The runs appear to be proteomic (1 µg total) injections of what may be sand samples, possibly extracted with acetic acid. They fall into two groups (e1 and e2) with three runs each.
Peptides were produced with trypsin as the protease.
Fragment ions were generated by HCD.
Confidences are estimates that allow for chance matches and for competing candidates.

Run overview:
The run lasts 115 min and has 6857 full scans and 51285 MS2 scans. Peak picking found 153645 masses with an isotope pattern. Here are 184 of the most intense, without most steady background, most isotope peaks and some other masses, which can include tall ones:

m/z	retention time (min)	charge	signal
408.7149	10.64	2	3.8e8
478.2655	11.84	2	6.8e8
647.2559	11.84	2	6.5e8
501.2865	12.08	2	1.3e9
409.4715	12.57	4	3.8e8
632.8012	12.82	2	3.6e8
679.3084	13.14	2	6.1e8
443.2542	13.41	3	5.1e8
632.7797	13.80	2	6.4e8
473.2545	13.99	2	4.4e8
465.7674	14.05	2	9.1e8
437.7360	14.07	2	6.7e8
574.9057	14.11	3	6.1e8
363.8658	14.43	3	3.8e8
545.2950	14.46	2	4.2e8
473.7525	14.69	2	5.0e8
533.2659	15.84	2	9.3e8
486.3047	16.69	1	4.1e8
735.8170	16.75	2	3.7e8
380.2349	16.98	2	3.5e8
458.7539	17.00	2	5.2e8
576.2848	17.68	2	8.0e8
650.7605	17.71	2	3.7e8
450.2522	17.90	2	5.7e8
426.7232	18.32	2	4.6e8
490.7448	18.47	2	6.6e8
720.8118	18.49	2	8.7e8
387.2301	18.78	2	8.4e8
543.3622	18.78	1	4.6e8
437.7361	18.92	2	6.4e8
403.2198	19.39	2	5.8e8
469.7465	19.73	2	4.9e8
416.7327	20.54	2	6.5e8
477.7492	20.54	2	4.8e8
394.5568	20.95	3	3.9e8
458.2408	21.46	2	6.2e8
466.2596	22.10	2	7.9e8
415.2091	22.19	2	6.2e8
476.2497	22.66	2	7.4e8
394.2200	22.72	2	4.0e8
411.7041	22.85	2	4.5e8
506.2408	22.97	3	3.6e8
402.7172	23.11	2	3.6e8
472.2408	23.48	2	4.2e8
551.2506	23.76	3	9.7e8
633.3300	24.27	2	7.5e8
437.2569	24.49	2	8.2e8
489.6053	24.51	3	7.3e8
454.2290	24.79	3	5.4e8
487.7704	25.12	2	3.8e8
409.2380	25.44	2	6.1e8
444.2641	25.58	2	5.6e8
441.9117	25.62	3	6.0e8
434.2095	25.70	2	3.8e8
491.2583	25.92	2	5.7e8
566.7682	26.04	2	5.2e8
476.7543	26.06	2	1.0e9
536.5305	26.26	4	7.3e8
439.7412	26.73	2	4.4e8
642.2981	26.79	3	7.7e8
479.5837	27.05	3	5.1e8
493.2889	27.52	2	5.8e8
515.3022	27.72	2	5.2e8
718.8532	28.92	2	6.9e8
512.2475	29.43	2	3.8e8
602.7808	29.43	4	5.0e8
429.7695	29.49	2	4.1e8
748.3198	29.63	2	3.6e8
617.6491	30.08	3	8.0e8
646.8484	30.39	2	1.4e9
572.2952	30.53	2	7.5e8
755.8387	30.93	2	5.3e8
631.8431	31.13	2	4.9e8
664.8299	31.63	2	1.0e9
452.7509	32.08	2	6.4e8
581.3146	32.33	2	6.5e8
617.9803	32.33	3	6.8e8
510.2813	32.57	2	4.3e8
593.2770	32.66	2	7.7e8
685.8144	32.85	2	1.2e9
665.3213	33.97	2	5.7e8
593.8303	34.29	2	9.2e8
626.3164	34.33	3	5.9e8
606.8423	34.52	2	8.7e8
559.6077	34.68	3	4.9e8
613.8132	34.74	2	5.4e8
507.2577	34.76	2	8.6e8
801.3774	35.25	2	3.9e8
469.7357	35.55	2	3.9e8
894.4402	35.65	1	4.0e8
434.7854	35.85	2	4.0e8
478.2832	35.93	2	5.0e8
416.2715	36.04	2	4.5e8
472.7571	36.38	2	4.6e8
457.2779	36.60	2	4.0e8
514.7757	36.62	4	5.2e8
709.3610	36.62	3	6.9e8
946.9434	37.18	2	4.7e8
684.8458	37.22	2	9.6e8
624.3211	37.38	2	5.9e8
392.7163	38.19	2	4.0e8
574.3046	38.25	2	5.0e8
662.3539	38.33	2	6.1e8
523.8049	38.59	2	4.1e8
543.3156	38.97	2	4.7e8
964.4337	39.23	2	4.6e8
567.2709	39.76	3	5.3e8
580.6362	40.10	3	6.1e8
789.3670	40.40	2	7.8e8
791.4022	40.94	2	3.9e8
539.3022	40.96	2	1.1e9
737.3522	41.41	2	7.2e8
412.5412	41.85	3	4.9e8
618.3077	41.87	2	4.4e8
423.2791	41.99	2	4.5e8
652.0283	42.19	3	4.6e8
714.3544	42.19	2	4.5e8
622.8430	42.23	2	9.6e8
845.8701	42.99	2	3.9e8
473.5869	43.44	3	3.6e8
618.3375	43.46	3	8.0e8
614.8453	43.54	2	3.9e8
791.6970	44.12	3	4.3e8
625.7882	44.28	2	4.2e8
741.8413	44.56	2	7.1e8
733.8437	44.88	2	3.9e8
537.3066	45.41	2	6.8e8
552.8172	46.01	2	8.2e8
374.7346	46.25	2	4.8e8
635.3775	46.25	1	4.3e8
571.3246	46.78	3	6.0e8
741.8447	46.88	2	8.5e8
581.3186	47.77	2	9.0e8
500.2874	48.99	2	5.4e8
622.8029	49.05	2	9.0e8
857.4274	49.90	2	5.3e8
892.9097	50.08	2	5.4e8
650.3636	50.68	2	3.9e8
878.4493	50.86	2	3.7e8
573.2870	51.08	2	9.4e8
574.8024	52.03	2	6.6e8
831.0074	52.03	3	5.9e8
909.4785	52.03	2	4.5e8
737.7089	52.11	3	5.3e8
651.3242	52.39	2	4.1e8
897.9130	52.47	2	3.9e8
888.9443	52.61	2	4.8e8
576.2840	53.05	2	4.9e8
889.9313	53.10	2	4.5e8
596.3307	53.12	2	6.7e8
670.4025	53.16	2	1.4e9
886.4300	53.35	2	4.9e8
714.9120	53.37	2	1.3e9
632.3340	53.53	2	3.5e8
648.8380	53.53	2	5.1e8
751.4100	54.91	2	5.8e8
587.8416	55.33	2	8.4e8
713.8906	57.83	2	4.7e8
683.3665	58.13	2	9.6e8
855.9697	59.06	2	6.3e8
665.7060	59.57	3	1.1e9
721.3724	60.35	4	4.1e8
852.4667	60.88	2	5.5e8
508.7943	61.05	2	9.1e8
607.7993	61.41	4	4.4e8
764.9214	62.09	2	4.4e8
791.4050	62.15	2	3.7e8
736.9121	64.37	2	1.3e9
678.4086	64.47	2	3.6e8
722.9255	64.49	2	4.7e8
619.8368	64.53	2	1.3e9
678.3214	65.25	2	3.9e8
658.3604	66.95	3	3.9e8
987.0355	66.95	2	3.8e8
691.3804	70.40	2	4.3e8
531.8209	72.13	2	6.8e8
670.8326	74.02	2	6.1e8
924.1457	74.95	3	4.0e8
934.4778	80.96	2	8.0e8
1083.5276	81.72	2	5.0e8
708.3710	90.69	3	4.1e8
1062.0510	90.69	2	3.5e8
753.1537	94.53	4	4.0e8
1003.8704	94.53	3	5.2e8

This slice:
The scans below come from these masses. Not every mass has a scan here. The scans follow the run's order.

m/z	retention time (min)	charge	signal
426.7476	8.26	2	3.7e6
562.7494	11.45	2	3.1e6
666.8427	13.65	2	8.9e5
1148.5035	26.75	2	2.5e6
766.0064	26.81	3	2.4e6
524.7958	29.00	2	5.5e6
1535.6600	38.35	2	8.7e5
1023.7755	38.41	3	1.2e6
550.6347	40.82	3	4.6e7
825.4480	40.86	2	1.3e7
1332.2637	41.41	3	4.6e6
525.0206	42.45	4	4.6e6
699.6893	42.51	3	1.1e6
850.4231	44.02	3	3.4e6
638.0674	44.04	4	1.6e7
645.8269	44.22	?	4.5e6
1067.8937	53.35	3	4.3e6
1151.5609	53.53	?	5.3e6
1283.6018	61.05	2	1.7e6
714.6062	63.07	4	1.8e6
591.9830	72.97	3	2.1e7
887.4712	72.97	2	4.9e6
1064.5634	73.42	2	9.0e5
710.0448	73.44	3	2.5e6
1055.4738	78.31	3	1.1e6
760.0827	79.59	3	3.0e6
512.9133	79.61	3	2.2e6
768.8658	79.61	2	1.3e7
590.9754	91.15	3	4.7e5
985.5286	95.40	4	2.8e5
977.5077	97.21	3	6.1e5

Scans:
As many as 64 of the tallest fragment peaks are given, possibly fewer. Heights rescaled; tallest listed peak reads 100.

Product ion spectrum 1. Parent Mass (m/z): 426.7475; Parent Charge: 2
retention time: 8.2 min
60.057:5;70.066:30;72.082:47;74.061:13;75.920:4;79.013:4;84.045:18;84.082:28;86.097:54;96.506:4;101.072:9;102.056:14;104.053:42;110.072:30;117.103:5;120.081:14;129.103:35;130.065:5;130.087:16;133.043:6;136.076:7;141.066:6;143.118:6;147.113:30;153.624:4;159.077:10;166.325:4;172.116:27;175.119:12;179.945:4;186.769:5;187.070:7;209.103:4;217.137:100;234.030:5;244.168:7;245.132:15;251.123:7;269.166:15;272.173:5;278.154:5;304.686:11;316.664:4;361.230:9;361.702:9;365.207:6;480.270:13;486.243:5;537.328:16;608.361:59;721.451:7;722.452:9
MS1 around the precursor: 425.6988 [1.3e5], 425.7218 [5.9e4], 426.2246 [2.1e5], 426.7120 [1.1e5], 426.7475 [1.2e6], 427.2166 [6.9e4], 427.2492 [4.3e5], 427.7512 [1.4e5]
Annotated peaks:
217.14 → a2
608.36 → y5
86.10 → immonium L/I
104.05 → immonium M
129.10 → y1-18
70.07 → immonium P
147.11 → y1
110.07 → immonium H
84.08 → immonium K-17
130.09 → y1-17
537.33 → y4
245.13 → b2
269.17 → y4^2
304.69 → y5^2
361.23 → y6^2
721.45 → y6
244.17 → y2
365.21 → internal-AHR
209.10 → internal-AH
Ranked matches:
1. MIAHRPK, 95%

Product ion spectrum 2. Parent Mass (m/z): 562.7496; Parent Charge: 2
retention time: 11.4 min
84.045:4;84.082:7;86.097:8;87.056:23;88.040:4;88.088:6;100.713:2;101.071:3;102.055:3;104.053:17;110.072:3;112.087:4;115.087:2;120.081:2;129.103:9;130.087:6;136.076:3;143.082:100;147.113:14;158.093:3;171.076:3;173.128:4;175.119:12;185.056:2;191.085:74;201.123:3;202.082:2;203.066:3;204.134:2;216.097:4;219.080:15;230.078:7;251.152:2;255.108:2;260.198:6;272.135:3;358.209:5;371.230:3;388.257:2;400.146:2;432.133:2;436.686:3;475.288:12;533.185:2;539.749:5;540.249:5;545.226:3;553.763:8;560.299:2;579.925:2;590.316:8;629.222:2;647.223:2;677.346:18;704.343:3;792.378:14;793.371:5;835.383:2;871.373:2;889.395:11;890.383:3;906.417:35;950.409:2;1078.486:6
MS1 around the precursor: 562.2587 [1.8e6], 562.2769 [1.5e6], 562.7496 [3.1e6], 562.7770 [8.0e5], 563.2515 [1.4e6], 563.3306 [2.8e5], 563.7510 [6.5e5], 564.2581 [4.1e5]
Annotated peaks:
191.09 → a2
906.42 → y8
87.06 → immonium N
677.35 → y6
104.05 → immonium M
219.08 → b2
792.38 → y7
147.11 → y1
475.29 → y4
889.40 → y8-17
129.10 → y1-18
86.10 → immonium L/I
590.32 → y5
230.08 → internal-ND
84.08 → immonium K-17
130.09 → y1-17
260.20 → y2
88.04 → immonium D
84.05 → immonium Q-17
216.10 → internal-SQ
203.07 → internal-DS
371.23 → y3-17
101.07 → immonium Q
202.08 → internal-ND-28
388.26 → y3
185.06 → internal-DS-18
Ranked matches:
1. SMNDSDSQLK, 99%

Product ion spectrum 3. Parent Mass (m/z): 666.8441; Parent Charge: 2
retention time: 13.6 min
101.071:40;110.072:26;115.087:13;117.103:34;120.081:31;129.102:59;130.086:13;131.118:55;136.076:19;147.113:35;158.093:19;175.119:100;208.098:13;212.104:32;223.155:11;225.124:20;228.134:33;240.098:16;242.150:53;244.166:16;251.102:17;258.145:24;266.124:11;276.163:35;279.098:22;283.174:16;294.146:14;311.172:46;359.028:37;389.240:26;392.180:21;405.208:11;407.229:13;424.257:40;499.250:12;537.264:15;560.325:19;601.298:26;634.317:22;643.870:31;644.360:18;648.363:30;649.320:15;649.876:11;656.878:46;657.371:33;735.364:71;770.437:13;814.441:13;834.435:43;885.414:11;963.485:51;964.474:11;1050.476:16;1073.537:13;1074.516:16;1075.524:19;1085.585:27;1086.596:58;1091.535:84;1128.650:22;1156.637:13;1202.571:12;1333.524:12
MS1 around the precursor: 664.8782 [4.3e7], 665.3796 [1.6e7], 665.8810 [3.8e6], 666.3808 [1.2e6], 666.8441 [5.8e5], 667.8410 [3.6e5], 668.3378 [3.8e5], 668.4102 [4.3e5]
Annotated peaks:
175.12 → y1
1091.54 → y9
735.36 → y6
242.15 → b2
963.49 → y8
834.44 → y7
101.07 → immonium Q
276.16 → y2
601.30 → y10-18^2
634.32 → y5
225.12 → b2-17
1075.52 → y9-17 isotope
158.09 → y1-17
1074.52 → y9-17
537.26 → y9-18^2
1073.54 → y9-18
1202.57 → y10-17
499.25 → b4
405.21 → y3
Ranked matches:
1. LQQEVTTQETR, 99%

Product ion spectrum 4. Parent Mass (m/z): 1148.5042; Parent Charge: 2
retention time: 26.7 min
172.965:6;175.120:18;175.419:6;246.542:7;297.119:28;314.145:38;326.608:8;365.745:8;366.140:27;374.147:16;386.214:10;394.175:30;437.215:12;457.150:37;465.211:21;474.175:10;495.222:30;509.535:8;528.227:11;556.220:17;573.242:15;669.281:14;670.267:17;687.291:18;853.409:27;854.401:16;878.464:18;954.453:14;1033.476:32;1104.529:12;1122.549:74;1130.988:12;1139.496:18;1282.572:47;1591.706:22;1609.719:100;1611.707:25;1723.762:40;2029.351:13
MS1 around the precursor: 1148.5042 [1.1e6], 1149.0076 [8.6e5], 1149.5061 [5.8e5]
Annotated peaks:
1609.72 → y15
1122.55 → y11
1282.57 → y12
1723.76 → y16
314.15 → b3
457.15 → b4-17
495.22 → y4
394.18 → y3
297.12 → b3-17
853.41 → y8
1591.71 → y15-18
1139.50 → p-18^2
687.29 → b6
670.27 → b6-17
556.22 → b5-17
374.15 → internal-C[+57.0215]VN
573.24 → b5
669.28 → b6-18
954.45 → y9
1104.53 → y11-18
474.18 → b4
Ranked matches:
1. QGQC[+57.0215]VNPTEC[+57.0215]PATGSTLTC[+57.0215]SK, 99%

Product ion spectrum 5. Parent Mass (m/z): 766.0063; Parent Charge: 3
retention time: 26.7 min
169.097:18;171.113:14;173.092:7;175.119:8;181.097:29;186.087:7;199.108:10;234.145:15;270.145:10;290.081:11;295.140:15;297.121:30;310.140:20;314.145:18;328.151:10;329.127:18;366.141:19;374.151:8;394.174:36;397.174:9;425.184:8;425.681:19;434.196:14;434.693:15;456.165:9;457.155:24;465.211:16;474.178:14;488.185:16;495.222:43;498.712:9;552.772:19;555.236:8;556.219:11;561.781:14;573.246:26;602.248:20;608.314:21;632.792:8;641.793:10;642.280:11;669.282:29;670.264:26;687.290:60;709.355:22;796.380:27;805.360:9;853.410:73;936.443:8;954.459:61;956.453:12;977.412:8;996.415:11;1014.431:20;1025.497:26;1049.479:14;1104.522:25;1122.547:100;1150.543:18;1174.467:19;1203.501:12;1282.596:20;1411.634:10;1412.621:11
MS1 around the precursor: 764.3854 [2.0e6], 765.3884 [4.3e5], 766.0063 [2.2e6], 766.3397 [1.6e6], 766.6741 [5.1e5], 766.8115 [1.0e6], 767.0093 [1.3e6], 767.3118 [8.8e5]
The same neutral mass as scan 4, in a different charge state and at about the same time. Shared peaks include scan 4's b4, b5, b6, y3, y4, y8, y9 and y11.
Annotated peaks:
1122.55 → y11
853.41 → y8
954.46 → y9
687.29 → b6
495.22 → y4
394.17 → y3
297.12 → b3-17
181.10 → internal-PT-18
669.28 → b6-18
796.38 → y7
670.26 → b6-17
573.25 → b5
1025.50 → y10
1104.52 → y11-18
457.16 → b4-17
709.36 → y6
608.31 → y5
310.14 → internal-PTE-18
1014.43 → b9
1174.47 → b10
552.77 → y11-18^2
314.15 → b3
329.13 → internal-C[+57.0215]PA
169.10 → internal-PA
488.19 → internal-PTEC[+57.0215]
234.15 → y2
474.18 → b4
171.11 → internal-PT-28
561.78 → y11^2
996.42 → b9-18
290.08 → internal-EC[+57.0215]
556.22 → b5-17
328.15 → internal-PTE
270.15 → internal-PAT
641.79 → y12^2
199.11 → internal-PT
1411.63 → y13
456.17 → b4-18
805.36 → y15^2
374.15 → internal-C[+57.0215]VN
555.24 → b5-18
632.79 → y12-18^2
936.44 → y9-18
173.09 → internal-AT
186.09 → b2
Ranked matches:
1. QGQC[+57.0215]VNPTEC[+57.0215]PATGSTLTC[+57.0215]SK, 99%

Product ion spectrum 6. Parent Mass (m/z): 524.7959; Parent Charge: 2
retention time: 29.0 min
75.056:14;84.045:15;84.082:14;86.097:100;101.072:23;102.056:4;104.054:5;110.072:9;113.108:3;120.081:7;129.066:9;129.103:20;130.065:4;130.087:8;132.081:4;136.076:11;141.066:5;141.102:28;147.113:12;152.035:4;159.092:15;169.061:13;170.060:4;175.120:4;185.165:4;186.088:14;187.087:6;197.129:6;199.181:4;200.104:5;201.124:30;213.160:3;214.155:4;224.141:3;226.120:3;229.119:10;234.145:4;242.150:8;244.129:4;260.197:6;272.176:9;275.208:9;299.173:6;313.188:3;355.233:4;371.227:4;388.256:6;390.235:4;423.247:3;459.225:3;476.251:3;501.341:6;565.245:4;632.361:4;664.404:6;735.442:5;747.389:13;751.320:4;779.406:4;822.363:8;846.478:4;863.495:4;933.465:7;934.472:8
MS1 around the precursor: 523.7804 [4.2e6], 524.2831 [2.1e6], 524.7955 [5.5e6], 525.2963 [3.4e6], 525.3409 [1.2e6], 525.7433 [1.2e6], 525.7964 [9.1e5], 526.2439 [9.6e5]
Annotated peaks:
86.10 → immonium L/I
101.07 → immonium Q
129.10 → y1-18
84.05 → immonium Q-17
84.08 → immonium K-17
186.09 → b2
169.06 → b2-17
147.11 → y1
136.08 → immonium Y
130.09 → y1-17
664.40 → y5
388.26 → y3
260.20 → y2
501.34 → y4
735.44 → y6
371.23 → y3-17
863.50 → y7
355.23 → internal-LQL
846.48 → y7-17
476.25 → internal-QAYL
Ranked matches:
1. GQQAYLQLK, 99%
Looks chimeric with: IWDLEDKK (2+), giving y2 275.21, y3 390.24, y5 632.36, y6 747.39, y7 933.47

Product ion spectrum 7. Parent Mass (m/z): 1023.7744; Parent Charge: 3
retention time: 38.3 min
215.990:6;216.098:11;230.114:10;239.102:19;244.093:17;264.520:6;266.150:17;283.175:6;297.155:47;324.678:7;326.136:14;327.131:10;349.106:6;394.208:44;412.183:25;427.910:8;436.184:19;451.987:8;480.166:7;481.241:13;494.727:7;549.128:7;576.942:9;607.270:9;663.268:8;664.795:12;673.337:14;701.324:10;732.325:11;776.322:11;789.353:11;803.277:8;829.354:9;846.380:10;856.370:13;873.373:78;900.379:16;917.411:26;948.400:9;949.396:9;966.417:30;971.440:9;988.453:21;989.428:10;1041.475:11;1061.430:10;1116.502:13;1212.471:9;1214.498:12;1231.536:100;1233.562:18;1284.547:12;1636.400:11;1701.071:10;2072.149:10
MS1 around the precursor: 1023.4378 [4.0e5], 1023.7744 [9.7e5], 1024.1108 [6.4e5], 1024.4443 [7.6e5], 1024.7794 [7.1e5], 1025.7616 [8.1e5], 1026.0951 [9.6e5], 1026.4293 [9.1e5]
Annotated peaks:
1231.54 → b13
297.16 → internal-PAQ
394.21 → internal-PPAQ
966.42 → y9
917.41 → b10
412.18 → internal-AQDP
988.45 → b11
436.18 → y4-18
239.10 → y2
266.15 → internal-PPA
900.38 → b10-17
326.14 → y3
1116.50 → b12
481.24 → internal-PPAQS
1214.50 → b13-17
789.35 → b8
732.33 → b7
846.38 → b9
949.40 → y9-17
829.35 → b9-17
971.44 → b11-17
948.40 → y9-18
Ranked matches:
1. APAQNSYGGAAQDPPAQSGYGDPAQDTQSGY, 90%

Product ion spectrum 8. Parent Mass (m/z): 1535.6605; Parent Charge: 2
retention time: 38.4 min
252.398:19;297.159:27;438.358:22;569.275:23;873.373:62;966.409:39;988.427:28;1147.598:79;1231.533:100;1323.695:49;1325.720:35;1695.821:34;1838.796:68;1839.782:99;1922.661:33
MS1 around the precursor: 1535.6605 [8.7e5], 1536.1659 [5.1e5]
Annotated peaks:
1231.53 → b13
1838.80 → y18
966.41 → y9
569.28 → b6
Ranked matches:
1. APAQNSYGGAAQDPPAQSGYGDPAQDTQSGY as its M+1 isotope, 55%
2. something unlisted, 45%

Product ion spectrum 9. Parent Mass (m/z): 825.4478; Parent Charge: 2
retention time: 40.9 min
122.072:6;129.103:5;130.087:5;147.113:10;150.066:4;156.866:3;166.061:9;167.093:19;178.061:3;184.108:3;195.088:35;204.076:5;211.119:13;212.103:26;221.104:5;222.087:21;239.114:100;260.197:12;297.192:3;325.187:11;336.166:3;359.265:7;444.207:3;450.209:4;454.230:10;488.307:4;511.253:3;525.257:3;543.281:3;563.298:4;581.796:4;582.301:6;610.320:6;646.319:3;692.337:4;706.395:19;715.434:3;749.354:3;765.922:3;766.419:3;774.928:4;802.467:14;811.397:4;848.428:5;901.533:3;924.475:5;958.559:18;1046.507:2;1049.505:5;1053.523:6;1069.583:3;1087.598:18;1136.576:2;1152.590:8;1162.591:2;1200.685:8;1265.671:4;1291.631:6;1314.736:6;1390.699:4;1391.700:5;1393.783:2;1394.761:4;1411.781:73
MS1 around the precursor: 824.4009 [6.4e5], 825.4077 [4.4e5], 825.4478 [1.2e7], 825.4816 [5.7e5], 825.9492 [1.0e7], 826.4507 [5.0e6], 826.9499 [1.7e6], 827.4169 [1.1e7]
Annotated peaks:
239.11 → b2
1411.78 → y13
212.10 → internal-PN
706.40 → y13^2
1087.60 → y10
958.56 → y9
802.47 → y7
211.12 → a2
260.20 → y2
325.19 → internal-PNI
454.23 → internal-PNIE
147.11 → y1
1200.69 → y11
359.27 → y3
1314.74 → y12
1291.63 → b12
610.32 → internal-PNIEGV
1049.51 → b10
848.43 → b8
221.10 → b2-18
129.10 → y1-18
130.09 → y1-17
1391.70 → b13 isotope
581.80 → b11^2
1390.70 → b13
1394.76 → y13-17
488.31 → y4
563.30 → b5
692.34 → b6
774.93 → y14^2
450.21 → b4
715.43 → y6
511.25 → internal-PNIEG
525.26 → b10^2
1069.58 → y10-18
184.11 → internal-PN-28
646.32 → b12^2
444.21 → internal-SNLE
766.42 → y14-17^2
336.17 → b3
765.92 → y14-18^2
749.35 → b7
901.53 → y8
1393.78 → y13-18
1162.59 → b11
Ranked matches:
1. THPNIEGVSNLEVIK, 99%

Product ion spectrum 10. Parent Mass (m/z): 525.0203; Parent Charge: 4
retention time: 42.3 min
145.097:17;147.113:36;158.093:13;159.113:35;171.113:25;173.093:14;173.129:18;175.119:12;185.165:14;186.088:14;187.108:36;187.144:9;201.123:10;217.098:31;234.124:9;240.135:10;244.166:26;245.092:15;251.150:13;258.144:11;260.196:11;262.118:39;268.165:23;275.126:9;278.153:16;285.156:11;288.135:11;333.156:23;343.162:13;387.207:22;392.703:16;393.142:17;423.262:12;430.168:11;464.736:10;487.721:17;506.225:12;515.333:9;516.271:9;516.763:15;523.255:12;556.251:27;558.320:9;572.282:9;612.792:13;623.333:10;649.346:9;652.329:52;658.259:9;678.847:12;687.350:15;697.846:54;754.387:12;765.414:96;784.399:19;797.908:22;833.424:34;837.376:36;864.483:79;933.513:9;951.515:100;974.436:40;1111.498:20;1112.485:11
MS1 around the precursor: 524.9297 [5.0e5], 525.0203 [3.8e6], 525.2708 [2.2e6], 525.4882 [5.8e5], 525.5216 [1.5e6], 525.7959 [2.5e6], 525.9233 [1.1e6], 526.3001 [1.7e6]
Annotated peaks:
697.85 → y13^2
974.44 → y9
262.12 → b2
837.38 → y8
147.11 → y1
833.42 → y16^2
556.25 → y10^2
333.16 → b3
797.91 → y15^2
1111.50 → y10
487.72 → y9^2
278.15 → y2
245.09 → b2-17
612.79 → y11^2
506.23 → y5-17
523.26 → y5
754.39 → y14^2
258.14 → internal-VAS
285.16 → internal-NAV
240.14 → internal-VAS-18
572.28 → b6-18
234.12 → a2
Ranked matches:
1. FNAVASLGLIHHGQESSAMK, 99%

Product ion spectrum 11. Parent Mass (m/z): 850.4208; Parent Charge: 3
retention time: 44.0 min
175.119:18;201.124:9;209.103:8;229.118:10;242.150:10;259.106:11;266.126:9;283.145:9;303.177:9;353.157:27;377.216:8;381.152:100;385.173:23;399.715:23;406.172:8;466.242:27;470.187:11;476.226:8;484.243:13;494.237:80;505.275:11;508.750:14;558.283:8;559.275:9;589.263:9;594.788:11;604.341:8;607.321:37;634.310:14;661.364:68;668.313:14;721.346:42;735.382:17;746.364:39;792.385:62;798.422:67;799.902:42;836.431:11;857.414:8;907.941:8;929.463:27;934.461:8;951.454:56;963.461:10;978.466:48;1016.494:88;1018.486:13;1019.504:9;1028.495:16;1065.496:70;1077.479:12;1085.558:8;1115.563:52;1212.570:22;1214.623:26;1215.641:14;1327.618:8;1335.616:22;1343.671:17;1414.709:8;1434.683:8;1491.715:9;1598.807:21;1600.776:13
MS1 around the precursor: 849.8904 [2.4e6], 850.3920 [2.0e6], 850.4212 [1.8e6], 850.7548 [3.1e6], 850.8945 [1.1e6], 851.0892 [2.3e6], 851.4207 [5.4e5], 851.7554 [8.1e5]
Annotated peaks:
381.15 → b4
1016.49 → y10
494.24 → b5
661.36 → y7
798.42 → y8
951.45 → b9
1115.56 → y11
799.90 → y16^2
607.32 → b6
929.46 → y9
353.16 → a4
466.24 → a5
1214.62 → y12
385.17 → internal-PSAE
399.72 → y8^2
1335.62 → b13
1598.81 → y16
175.12 → y1
735.38 → b7
1343.67 → y13
668.31 → b13^2
508.75 → y10^2
484.24 → internal-PSAEV
594.79 → b12-18^2
836.43 → b8
963.46 → y19-17^2
242.15 → internal-IQ
266.13 → internal-GAH
303.18 → y3
201.12 → internal-SI
1019.50 → y20-18^2
857.41 → y17^2
209.10 → internal-AH
604.34 → y6
907.94 → y18^2
558.28 → y11^2
1414.71 → y14
476.23 → b9^2
1434.68 → b14
Ranked matches:
1. DGAHIIQTDPSAEVVSMHGTSIGAR, 99%
Looks chimeric with: LDSGNFSWASEQTTR (2+), giving b2 229.12, y3 377.22, y4 505.28, y6 721.35, y7 792.39, y8 978.47, y9 1065.50, y10 1212.57

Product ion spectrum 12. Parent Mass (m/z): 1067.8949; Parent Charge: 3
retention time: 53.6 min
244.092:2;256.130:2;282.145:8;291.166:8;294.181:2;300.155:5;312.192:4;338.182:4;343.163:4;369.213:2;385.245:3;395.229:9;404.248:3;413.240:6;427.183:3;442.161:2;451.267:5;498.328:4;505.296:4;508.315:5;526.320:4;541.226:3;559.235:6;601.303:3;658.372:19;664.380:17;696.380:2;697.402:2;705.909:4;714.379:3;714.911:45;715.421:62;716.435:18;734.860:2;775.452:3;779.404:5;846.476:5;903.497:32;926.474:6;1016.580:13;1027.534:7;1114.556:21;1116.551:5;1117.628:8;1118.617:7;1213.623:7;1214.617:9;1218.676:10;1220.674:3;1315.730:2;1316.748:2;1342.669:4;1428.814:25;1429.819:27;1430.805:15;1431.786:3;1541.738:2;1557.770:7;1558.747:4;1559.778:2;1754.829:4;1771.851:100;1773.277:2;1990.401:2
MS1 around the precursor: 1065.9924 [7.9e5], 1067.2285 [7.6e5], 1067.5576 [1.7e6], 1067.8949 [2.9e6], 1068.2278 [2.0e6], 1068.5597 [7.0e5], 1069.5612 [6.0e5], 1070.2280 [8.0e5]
Annotated peaks: no ion series assigned
Ranked matches: none found

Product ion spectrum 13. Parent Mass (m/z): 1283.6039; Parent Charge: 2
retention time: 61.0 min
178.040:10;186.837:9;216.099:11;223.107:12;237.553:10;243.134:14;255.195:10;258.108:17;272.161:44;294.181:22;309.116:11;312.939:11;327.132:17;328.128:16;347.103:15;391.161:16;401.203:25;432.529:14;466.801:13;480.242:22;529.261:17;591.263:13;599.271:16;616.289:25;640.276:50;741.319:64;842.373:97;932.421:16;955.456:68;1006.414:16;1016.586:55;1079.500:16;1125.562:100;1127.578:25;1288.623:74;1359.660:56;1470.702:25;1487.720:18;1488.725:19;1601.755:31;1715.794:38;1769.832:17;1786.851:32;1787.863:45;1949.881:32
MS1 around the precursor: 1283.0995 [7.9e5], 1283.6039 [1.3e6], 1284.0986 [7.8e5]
Annotated peaks: no ion series assigned
Ranked matches: unassigned

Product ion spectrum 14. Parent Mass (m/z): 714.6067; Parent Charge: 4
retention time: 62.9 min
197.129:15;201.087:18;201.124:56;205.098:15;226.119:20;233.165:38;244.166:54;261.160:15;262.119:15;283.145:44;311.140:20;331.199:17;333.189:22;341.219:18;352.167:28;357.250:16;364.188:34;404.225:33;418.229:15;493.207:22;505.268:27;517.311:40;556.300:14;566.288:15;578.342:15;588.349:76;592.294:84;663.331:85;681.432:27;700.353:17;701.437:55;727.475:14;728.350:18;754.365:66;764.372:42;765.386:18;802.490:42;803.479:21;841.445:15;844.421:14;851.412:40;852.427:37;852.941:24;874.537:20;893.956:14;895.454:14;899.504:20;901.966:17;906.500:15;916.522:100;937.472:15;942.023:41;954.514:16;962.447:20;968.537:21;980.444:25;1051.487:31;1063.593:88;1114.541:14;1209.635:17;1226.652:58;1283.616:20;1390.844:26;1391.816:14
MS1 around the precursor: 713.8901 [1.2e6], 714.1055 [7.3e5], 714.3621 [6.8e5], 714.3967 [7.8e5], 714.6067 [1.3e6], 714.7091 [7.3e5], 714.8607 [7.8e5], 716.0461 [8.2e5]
Annotated peaks:
663.33 → y7
592.29 → y6
754.37 → b12^2
244.17 → y2
764.37 → y8
851.41 → y9
852.43 → b14^2
1051.49 → y11
352.17 → b3
505.27 → y5
980.44 → y10
962.45 → y10-18
331.20 → y3
901.97 → b15^2
205.10 → b2
418.23 → y4
937.47 → b16^2
Ranked matches:
1. FGFFNWNNVRPQPVVAESTASSSSPK as its M+2 isotope, 99%

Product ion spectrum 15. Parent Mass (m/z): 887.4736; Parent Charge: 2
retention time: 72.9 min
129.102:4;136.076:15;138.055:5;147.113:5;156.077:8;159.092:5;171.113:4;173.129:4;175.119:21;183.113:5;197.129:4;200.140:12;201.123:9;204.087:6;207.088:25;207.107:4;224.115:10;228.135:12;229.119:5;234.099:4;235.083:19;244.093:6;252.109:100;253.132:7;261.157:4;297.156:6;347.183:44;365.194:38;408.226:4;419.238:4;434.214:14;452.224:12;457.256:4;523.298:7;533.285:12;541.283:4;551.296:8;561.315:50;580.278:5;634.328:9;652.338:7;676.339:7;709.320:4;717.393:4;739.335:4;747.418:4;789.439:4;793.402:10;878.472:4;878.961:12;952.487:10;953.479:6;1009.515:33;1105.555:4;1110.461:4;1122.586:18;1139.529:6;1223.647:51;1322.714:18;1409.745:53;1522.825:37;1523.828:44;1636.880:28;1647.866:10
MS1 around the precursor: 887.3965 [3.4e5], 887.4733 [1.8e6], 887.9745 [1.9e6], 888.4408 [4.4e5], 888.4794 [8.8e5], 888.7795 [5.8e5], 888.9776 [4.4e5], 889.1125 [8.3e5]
Annotated peaks:
252.11 → b2
1409.75 → y12
1223.65 → y10
561.32 → y4
1523.83 → y13 isotope
347.18 → b3-18
365.19 → b3
1522.83 → y13
1009.52 → y8
1636.88 → y14
175.12 → y1
235.08 → b2-17
1322.71 → y11
1122.59 → y9
136.08 → immonium Y
434.21 → b4-18
452.22 → b4
878.96 → p-17^2
533.29 → b5-18
200.14 → internal-NI-28
228.14 → internal-NI
952.49 → y7
224.12 → a2
634.33 → b6-18
201.12 → internal-IS
551.30 → b5
652.34 → b6
676.34 → y5
523.30 → a5
159.09 → immonium W
229.12 → internal-LD
183.11 → internal-IS-18
541.28 → b10-17^2
878.47 → p-18^2
789.44 → y6
234.10 → b2-18
1105.56 → y9-17
747.42 → b7-18
173.13 → internal-IS-28
457.26 → y3-17
171.11 → internal-LG
Ranked matches:
1. HNISVTLGYLDSWLR, 99%

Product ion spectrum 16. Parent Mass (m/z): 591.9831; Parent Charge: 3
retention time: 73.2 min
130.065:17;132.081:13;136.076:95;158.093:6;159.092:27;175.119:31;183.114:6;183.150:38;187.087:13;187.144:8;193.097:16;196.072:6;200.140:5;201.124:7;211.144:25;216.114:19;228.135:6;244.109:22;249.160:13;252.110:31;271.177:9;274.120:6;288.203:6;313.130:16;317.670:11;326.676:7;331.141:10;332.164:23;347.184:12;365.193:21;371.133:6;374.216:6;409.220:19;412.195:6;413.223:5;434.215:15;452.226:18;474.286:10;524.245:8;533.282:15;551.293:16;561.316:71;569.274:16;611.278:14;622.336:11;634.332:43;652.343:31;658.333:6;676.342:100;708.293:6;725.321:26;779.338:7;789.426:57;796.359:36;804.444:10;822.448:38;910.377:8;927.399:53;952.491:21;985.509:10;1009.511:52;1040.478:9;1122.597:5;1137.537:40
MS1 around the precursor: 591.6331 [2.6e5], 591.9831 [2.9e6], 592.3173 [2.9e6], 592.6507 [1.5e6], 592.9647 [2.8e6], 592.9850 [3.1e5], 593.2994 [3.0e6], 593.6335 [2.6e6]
Same neutral mass as scan 15, in a different charge state and at about the same time. Recurring here: that scan's b6, y1, y4, y5, y6, y7, y8 and y9.
Annotated peaks:
676.34 → y5
136.08 → immonium Y
561.32 → y4
789.43 → y6
1009.51 → y8
634.33 → b6-18
822.45 → b8
252.11 → b2
652.34 → b6
175.12 → y1
159.09 → immonium W
365.19 → b3
952.49 → y7
452.23 → b4
551.29 → b5
533.28 → b5-18
434.22 → b4-18
347.18 → b3-18
317.67 → b6-18^2
804.44 → b8-18
985.51 → b9
474.29 → y3
271.18 → y2-17
201.12 → internal-IS
326.68 → b6^2
274.12 → internal-SW
288.20 → y2
158.09 → y1-17
374.22 → b7-18^2
183.11 → internal-IS-18
228.14 → internal-NI
658.33 → y5-18
200.14 → internal-NI-28
1122.60 → y9
Ranked matches:
1. HNISVTLGYLDSWLR, 99%
Looks chimeric with: GWSVPLPIMANSDFSR (3+), giving b2 244.11, b3 331.14, y3 409.22, y4 524.25, y5 611.28, y6 725.32, y7 796.36, y8 927.40, y9 1040.48, y10 1137.54

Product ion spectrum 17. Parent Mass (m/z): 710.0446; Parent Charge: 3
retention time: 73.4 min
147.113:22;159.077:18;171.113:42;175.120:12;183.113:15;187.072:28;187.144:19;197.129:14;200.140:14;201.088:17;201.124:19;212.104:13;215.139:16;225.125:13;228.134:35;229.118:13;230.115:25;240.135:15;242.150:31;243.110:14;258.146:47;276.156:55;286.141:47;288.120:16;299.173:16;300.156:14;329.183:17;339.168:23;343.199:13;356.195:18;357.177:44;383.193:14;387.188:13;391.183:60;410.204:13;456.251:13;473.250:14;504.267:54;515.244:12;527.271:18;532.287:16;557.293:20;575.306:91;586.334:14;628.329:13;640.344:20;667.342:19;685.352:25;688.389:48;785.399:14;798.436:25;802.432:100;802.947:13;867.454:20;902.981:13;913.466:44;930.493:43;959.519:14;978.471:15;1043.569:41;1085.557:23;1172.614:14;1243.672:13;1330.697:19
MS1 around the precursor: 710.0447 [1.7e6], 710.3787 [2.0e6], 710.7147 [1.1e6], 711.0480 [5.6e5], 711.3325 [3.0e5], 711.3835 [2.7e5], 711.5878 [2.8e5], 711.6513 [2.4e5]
Annotated peaks:
802.43 → y7
575.31 → y5
391.18 → y3
276.16 → y2
504.27 → y4
688.39 → y6
286.14 → internal-VGE
258.15 → y2-18
913.47 → y8-17
357.18 → b4
930.49 → y8
171.11 → b2
1043.57 → y9
228.13 → b3
242.15 → internal-QL
187.07 → internal-GE
798.44 → b8
685.35 → b7
230.12 → internal-TQ
1085.56 → b11
339.17 → b4-18
147.11 → y1
557.29 → b6
867.45 → b9-18
201.12 → internal-VT
667.34 → b7-18
1330.70 → y12
159.08 → internal-SA
356.20 → internal-LQN
201.09 → internal-AE
329.18 → a4
299.17 → internal-NLA
288.12 → internal-SAE
183.11 → internal-VT-18
200.14 → a3
1172.61 → y10
785.40 → y7-17
300.16 → internal-ALD
243.11 → internal-QN
343.20 → internal-TQL
212.10 → internal-TQ-18
229.12 → internal-EV
387.19 → internal-GEVT
Ranked matches:
1. AVGEVTQLSAELQNLALDEK, 99%

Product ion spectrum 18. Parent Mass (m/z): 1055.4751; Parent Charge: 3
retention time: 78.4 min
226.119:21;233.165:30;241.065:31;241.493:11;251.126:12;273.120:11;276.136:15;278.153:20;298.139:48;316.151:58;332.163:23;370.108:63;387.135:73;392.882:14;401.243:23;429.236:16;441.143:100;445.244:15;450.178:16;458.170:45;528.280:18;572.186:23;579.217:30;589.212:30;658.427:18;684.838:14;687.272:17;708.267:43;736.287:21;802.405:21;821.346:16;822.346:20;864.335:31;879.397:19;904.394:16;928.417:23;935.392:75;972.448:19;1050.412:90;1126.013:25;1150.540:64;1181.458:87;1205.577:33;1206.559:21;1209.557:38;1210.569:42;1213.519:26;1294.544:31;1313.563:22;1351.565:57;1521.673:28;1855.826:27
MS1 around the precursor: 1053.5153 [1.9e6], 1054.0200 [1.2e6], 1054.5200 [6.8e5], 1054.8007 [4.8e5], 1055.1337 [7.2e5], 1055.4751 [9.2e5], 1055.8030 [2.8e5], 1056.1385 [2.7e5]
Annotated peaks:
1050.41 → y9
1181.46 → y10
935.39 → y8
316.15 → b3
1351.57 → y12
298.14 → b3-18
708.27 → y5
1294.54 → y11
579.22 → y4
1521.67 → y14
401.24 → a4
1313.56 → b13-18
822.35 → y6 isotope
450.18 → y3
429.24 → b4
821.35 → y6
273.12 → y2-17
Ranked matches:
1. LSDIPIGSC[+57.0215]GDESYFGLGIMDGGLEEC[+57.0215]DR as its M+2 isotope, 90%

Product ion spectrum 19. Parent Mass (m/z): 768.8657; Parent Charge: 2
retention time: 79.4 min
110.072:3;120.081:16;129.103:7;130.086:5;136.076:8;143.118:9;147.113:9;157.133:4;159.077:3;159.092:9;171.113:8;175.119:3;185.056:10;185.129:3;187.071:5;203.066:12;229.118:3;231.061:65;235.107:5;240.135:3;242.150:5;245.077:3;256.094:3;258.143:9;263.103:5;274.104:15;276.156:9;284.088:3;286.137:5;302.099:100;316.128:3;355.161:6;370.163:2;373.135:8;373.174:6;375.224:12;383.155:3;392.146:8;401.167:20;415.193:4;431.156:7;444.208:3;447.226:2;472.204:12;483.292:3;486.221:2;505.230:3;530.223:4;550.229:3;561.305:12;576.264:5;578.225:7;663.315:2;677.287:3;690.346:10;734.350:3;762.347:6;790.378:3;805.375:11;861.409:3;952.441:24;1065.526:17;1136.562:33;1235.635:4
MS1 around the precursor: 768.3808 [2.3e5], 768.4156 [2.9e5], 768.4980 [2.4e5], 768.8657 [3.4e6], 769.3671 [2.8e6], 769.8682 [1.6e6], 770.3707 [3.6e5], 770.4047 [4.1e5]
Annotated peaks:
302.10 → b3
231.06 → b2
1136.56 → y9
952.44 → y7
401.17 → b4
1065.53 → y8
120.08 → immonium F
274.10 → a3
472.20 → b5
375.22 → y3
203.07 → a2
561.31 → y4
805.38 → y6
690.35 → y5
159.09 → immonium W
147.11 → y1
143.12 → internal-AV-28
276.16 → y2
258.14 → y2-18
171.11 → internal-AV
392.15 → internal-FDE
578.23 → internal-FDEW
129.10 → y1-18
431.16 → internal-DEW
373.17 → a4
263.10 → internal-FD
130.09 → y1-17
242.15 → internal-AVA
235.11 → internal-FD-28
187.07 → internal-DA
1235.64 → y10
157.13 → internal-AL-28
530.22 → internal-DEWV
245.08 → internal-DE
159.08 → internal-DA-28
185.13 → internal-AL
444.21 → a5
383.16 → b4-18
505.23 → internal-LFDE
284.09 → b3-18
316.13 → internal-EW
229.12 → internal-VE
447.23 → internal-ALFD
Ranked matches:
1. DDAVALFDEWVEK, 99%

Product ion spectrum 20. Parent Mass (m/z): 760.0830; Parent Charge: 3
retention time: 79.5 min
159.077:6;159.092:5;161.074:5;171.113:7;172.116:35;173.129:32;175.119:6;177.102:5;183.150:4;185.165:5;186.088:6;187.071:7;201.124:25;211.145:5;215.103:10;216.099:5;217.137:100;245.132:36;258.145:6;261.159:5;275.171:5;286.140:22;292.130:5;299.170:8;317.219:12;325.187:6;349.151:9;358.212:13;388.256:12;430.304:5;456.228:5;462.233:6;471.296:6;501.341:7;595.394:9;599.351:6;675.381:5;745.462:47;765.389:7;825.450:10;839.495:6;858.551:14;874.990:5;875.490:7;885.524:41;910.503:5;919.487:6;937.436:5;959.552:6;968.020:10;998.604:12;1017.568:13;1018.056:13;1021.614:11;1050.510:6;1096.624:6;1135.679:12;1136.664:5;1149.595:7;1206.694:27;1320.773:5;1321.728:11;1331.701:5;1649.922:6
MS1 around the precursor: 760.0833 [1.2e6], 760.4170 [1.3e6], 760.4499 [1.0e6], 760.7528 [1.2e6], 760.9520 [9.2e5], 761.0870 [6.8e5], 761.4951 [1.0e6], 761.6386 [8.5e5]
Annotated peaks:
217.14 → a2
885.52 → y8
245.13 → b2
1206.69 → y11
286.14 → internal-VDA
1017.57 → y19^2
1135.68 → y10
317.22 → y3
998.60 → y9
1321.73 → y12
825.45 → y15^2
968.02 → y18^2
215.10 → internal-VD
171.11 → internal-AV
187.07 → internal-DA
875.49 → y16^2 isotope
159.08 → internal-DA-28
325.19 → internal-PLN
1649.92 → y15
211.15 → internal-LP
456.23 → internal-PLNM
430.30 → y4
675.38 → y6
910.50 → y17^2
874.99 → y16^2
216.10 → internal-NT
183.15 → internal-LP-28
Ranked matches:
1. MIVDAVNTLDAHLPLNMIGIK, 99%

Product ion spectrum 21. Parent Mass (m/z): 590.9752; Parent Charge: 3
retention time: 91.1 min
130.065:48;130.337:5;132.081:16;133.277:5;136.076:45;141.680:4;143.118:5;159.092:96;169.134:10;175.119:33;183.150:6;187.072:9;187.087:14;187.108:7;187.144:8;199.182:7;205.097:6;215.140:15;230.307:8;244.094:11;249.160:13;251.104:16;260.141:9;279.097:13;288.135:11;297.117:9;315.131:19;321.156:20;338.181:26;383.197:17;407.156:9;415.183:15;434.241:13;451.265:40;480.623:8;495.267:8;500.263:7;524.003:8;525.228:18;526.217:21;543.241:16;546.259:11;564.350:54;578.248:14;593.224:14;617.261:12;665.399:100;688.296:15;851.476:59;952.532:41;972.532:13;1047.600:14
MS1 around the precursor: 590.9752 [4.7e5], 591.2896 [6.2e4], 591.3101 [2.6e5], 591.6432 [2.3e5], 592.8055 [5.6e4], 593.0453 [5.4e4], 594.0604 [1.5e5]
Annotated peaks:
665.40 → y5
159.09 → immonium W
851.48 → y6
564.35 → y4
136.08 → immonium Y
952.53 → y7
451.27 → y3
175.12 → y1
338.18 → y2
526.22 → b5-17
321.16 → y2-17
315.13 → b3
525.23 → b5-18
251.10 → internal-DY-28
543.24 → b5
688.30 → b6-18
415.18 → internal-DAID
215.14 → internal-LT
1047.60 → y8-18
434.24 → y3-17
279.10 → internal-DY
244.09 → b2
288.14 → internal-TW
187.07 → internal-DA
260.14 → internal-TW-28
297.12 → b3-18
187.14 → internal-LT-28
Ranked matches:
1. QDAIDYLTWTLLYR, 99%

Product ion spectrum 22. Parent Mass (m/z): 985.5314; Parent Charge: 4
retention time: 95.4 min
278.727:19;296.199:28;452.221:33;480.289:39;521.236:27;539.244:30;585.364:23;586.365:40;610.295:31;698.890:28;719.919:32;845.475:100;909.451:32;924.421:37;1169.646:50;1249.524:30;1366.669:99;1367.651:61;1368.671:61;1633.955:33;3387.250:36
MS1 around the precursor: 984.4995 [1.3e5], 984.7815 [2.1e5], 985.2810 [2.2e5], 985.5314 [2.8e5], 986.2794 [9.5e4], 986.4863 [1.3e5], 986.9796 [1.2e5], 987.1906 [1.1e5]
Annotated peaks:
845.48 → y7
1366.67 → b11
586.37 → y5 isotope
1633.96 → y15
610.30 → b10^2
539.24 → internal-PPEQS
296.20 → internal-VPV
585.36 → y5
Ranked matches:
1. MPYYTAIHELFPPEQSLWVPVPSPVVLPYPIDLK as its M+3 isotope, 60%
2. something unlisted, 40%

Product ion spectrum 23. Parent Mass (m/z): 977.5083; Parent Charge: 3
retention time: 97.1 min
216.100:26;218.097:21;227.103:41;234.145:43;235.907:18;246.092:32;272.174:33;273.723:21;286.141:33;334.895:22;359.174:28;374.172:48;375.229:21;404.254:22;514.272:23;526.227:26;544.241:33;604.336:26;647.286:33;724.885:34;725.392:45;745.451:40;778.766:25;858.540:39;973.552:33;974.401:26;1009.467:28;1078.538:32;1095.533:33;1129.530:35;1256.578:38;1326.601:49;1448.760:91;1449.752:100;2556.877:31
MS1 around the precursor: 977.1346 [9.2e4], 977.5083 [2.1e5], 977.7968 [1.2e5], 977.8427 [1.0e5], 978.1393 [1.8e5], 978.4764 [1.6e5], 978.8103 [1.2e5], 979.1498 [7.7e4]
Annotated peaks:
1449.75 → y13 isotope
1448.76 → y13
374.17 → internal-PEF
725.39 → y13^2 isotope
745.45 → y7
858.54 → y8
724.89 → y13^2
286.14 → b3
544.24 → b5-17
973.55 → y9
375.23 → y3
Ranked matches:
1. GDIFQLPEFSTFVPNTYDIGTIVLDK as its M+1 isotope, 55%
2. something unlisted, 45%

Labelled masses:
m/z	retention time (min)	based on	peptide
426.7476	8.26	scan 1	MIAHRPK
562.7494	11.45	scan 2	SMNDSDSQLK
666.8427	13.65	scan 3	LQQEVTTQETR
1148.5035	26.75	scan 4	QGQC[+57.0215]VNPTEC[+57.0215]PATGSTLTC[+57.0215]SK
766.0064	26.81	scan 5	QGQC[+57.0215]VNPTEC[+57.0215]PATGSTLTC[+57.0215]SK
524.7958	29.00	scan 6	GQQAYLQLK
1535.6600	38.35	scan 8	APAQNSYGGAAQDPPAQSGYGDPAQDTQSGY as its M+1 isotope (uncertain)
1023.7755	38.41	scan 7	APAQNSYGGAAQDPPAQSGYGDPAQDTQSGY
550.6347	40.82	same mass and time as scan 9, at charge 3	THPNIEGVSNLEVIK
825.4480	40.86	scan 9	THPNIEGVSNLEVIK
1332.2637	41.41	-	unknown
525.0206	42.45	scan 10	FNAVASLGLIHHGQESSAMK
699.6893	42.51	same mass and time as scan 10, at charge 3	FNAVASLGLIHHGQESSAMK
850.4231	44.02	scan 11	DGAHIIQTDPSAEVVSMHGTSIGAR
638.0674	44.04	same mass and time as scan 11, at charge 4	DGAHIIQTDPSAEVVSMHGTSIGAR
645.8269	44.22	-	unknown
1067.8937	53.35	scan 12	unknown
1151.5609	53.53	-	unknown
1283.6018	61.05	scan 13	unknown
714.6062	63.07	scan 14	FGFFNWNNVRPQPVVAESTASSSSPK as its M+2 isotope
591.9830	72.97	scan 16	HNISVTLGYLDSWLR
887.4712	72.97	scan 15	HNISVTLGYLDSWLR
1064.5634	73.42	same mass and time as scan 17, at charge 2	AVGEVTQLSAELQNLALDEK
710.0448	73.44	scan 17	AVGEVTQLSAELQNLALDEK
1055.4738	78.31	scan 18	LSDIPIGSC[+57.0215]GDESYFGLGIMDGGLEEC[+57.0215]DR as its M+2 isotope
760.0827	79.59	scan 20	MIVDAVNTLDAHLPLNMIGIK
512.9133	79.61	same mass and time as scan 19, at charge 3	DDAVALFDEWVEK
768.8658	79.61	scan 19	DDAVALFDEWVEK
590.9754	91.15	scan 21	QDAIDYLTWTLLYR
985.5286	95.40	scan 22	MPYYTAIHELFPPEQSLWVPVPSPVVLPYPIDLK as its M+3 isotope (uncertain)
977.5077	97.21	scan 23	GDIFQLPEFSTFVPNTYDIGTIVLDK as its M+1 isotope (uncertain)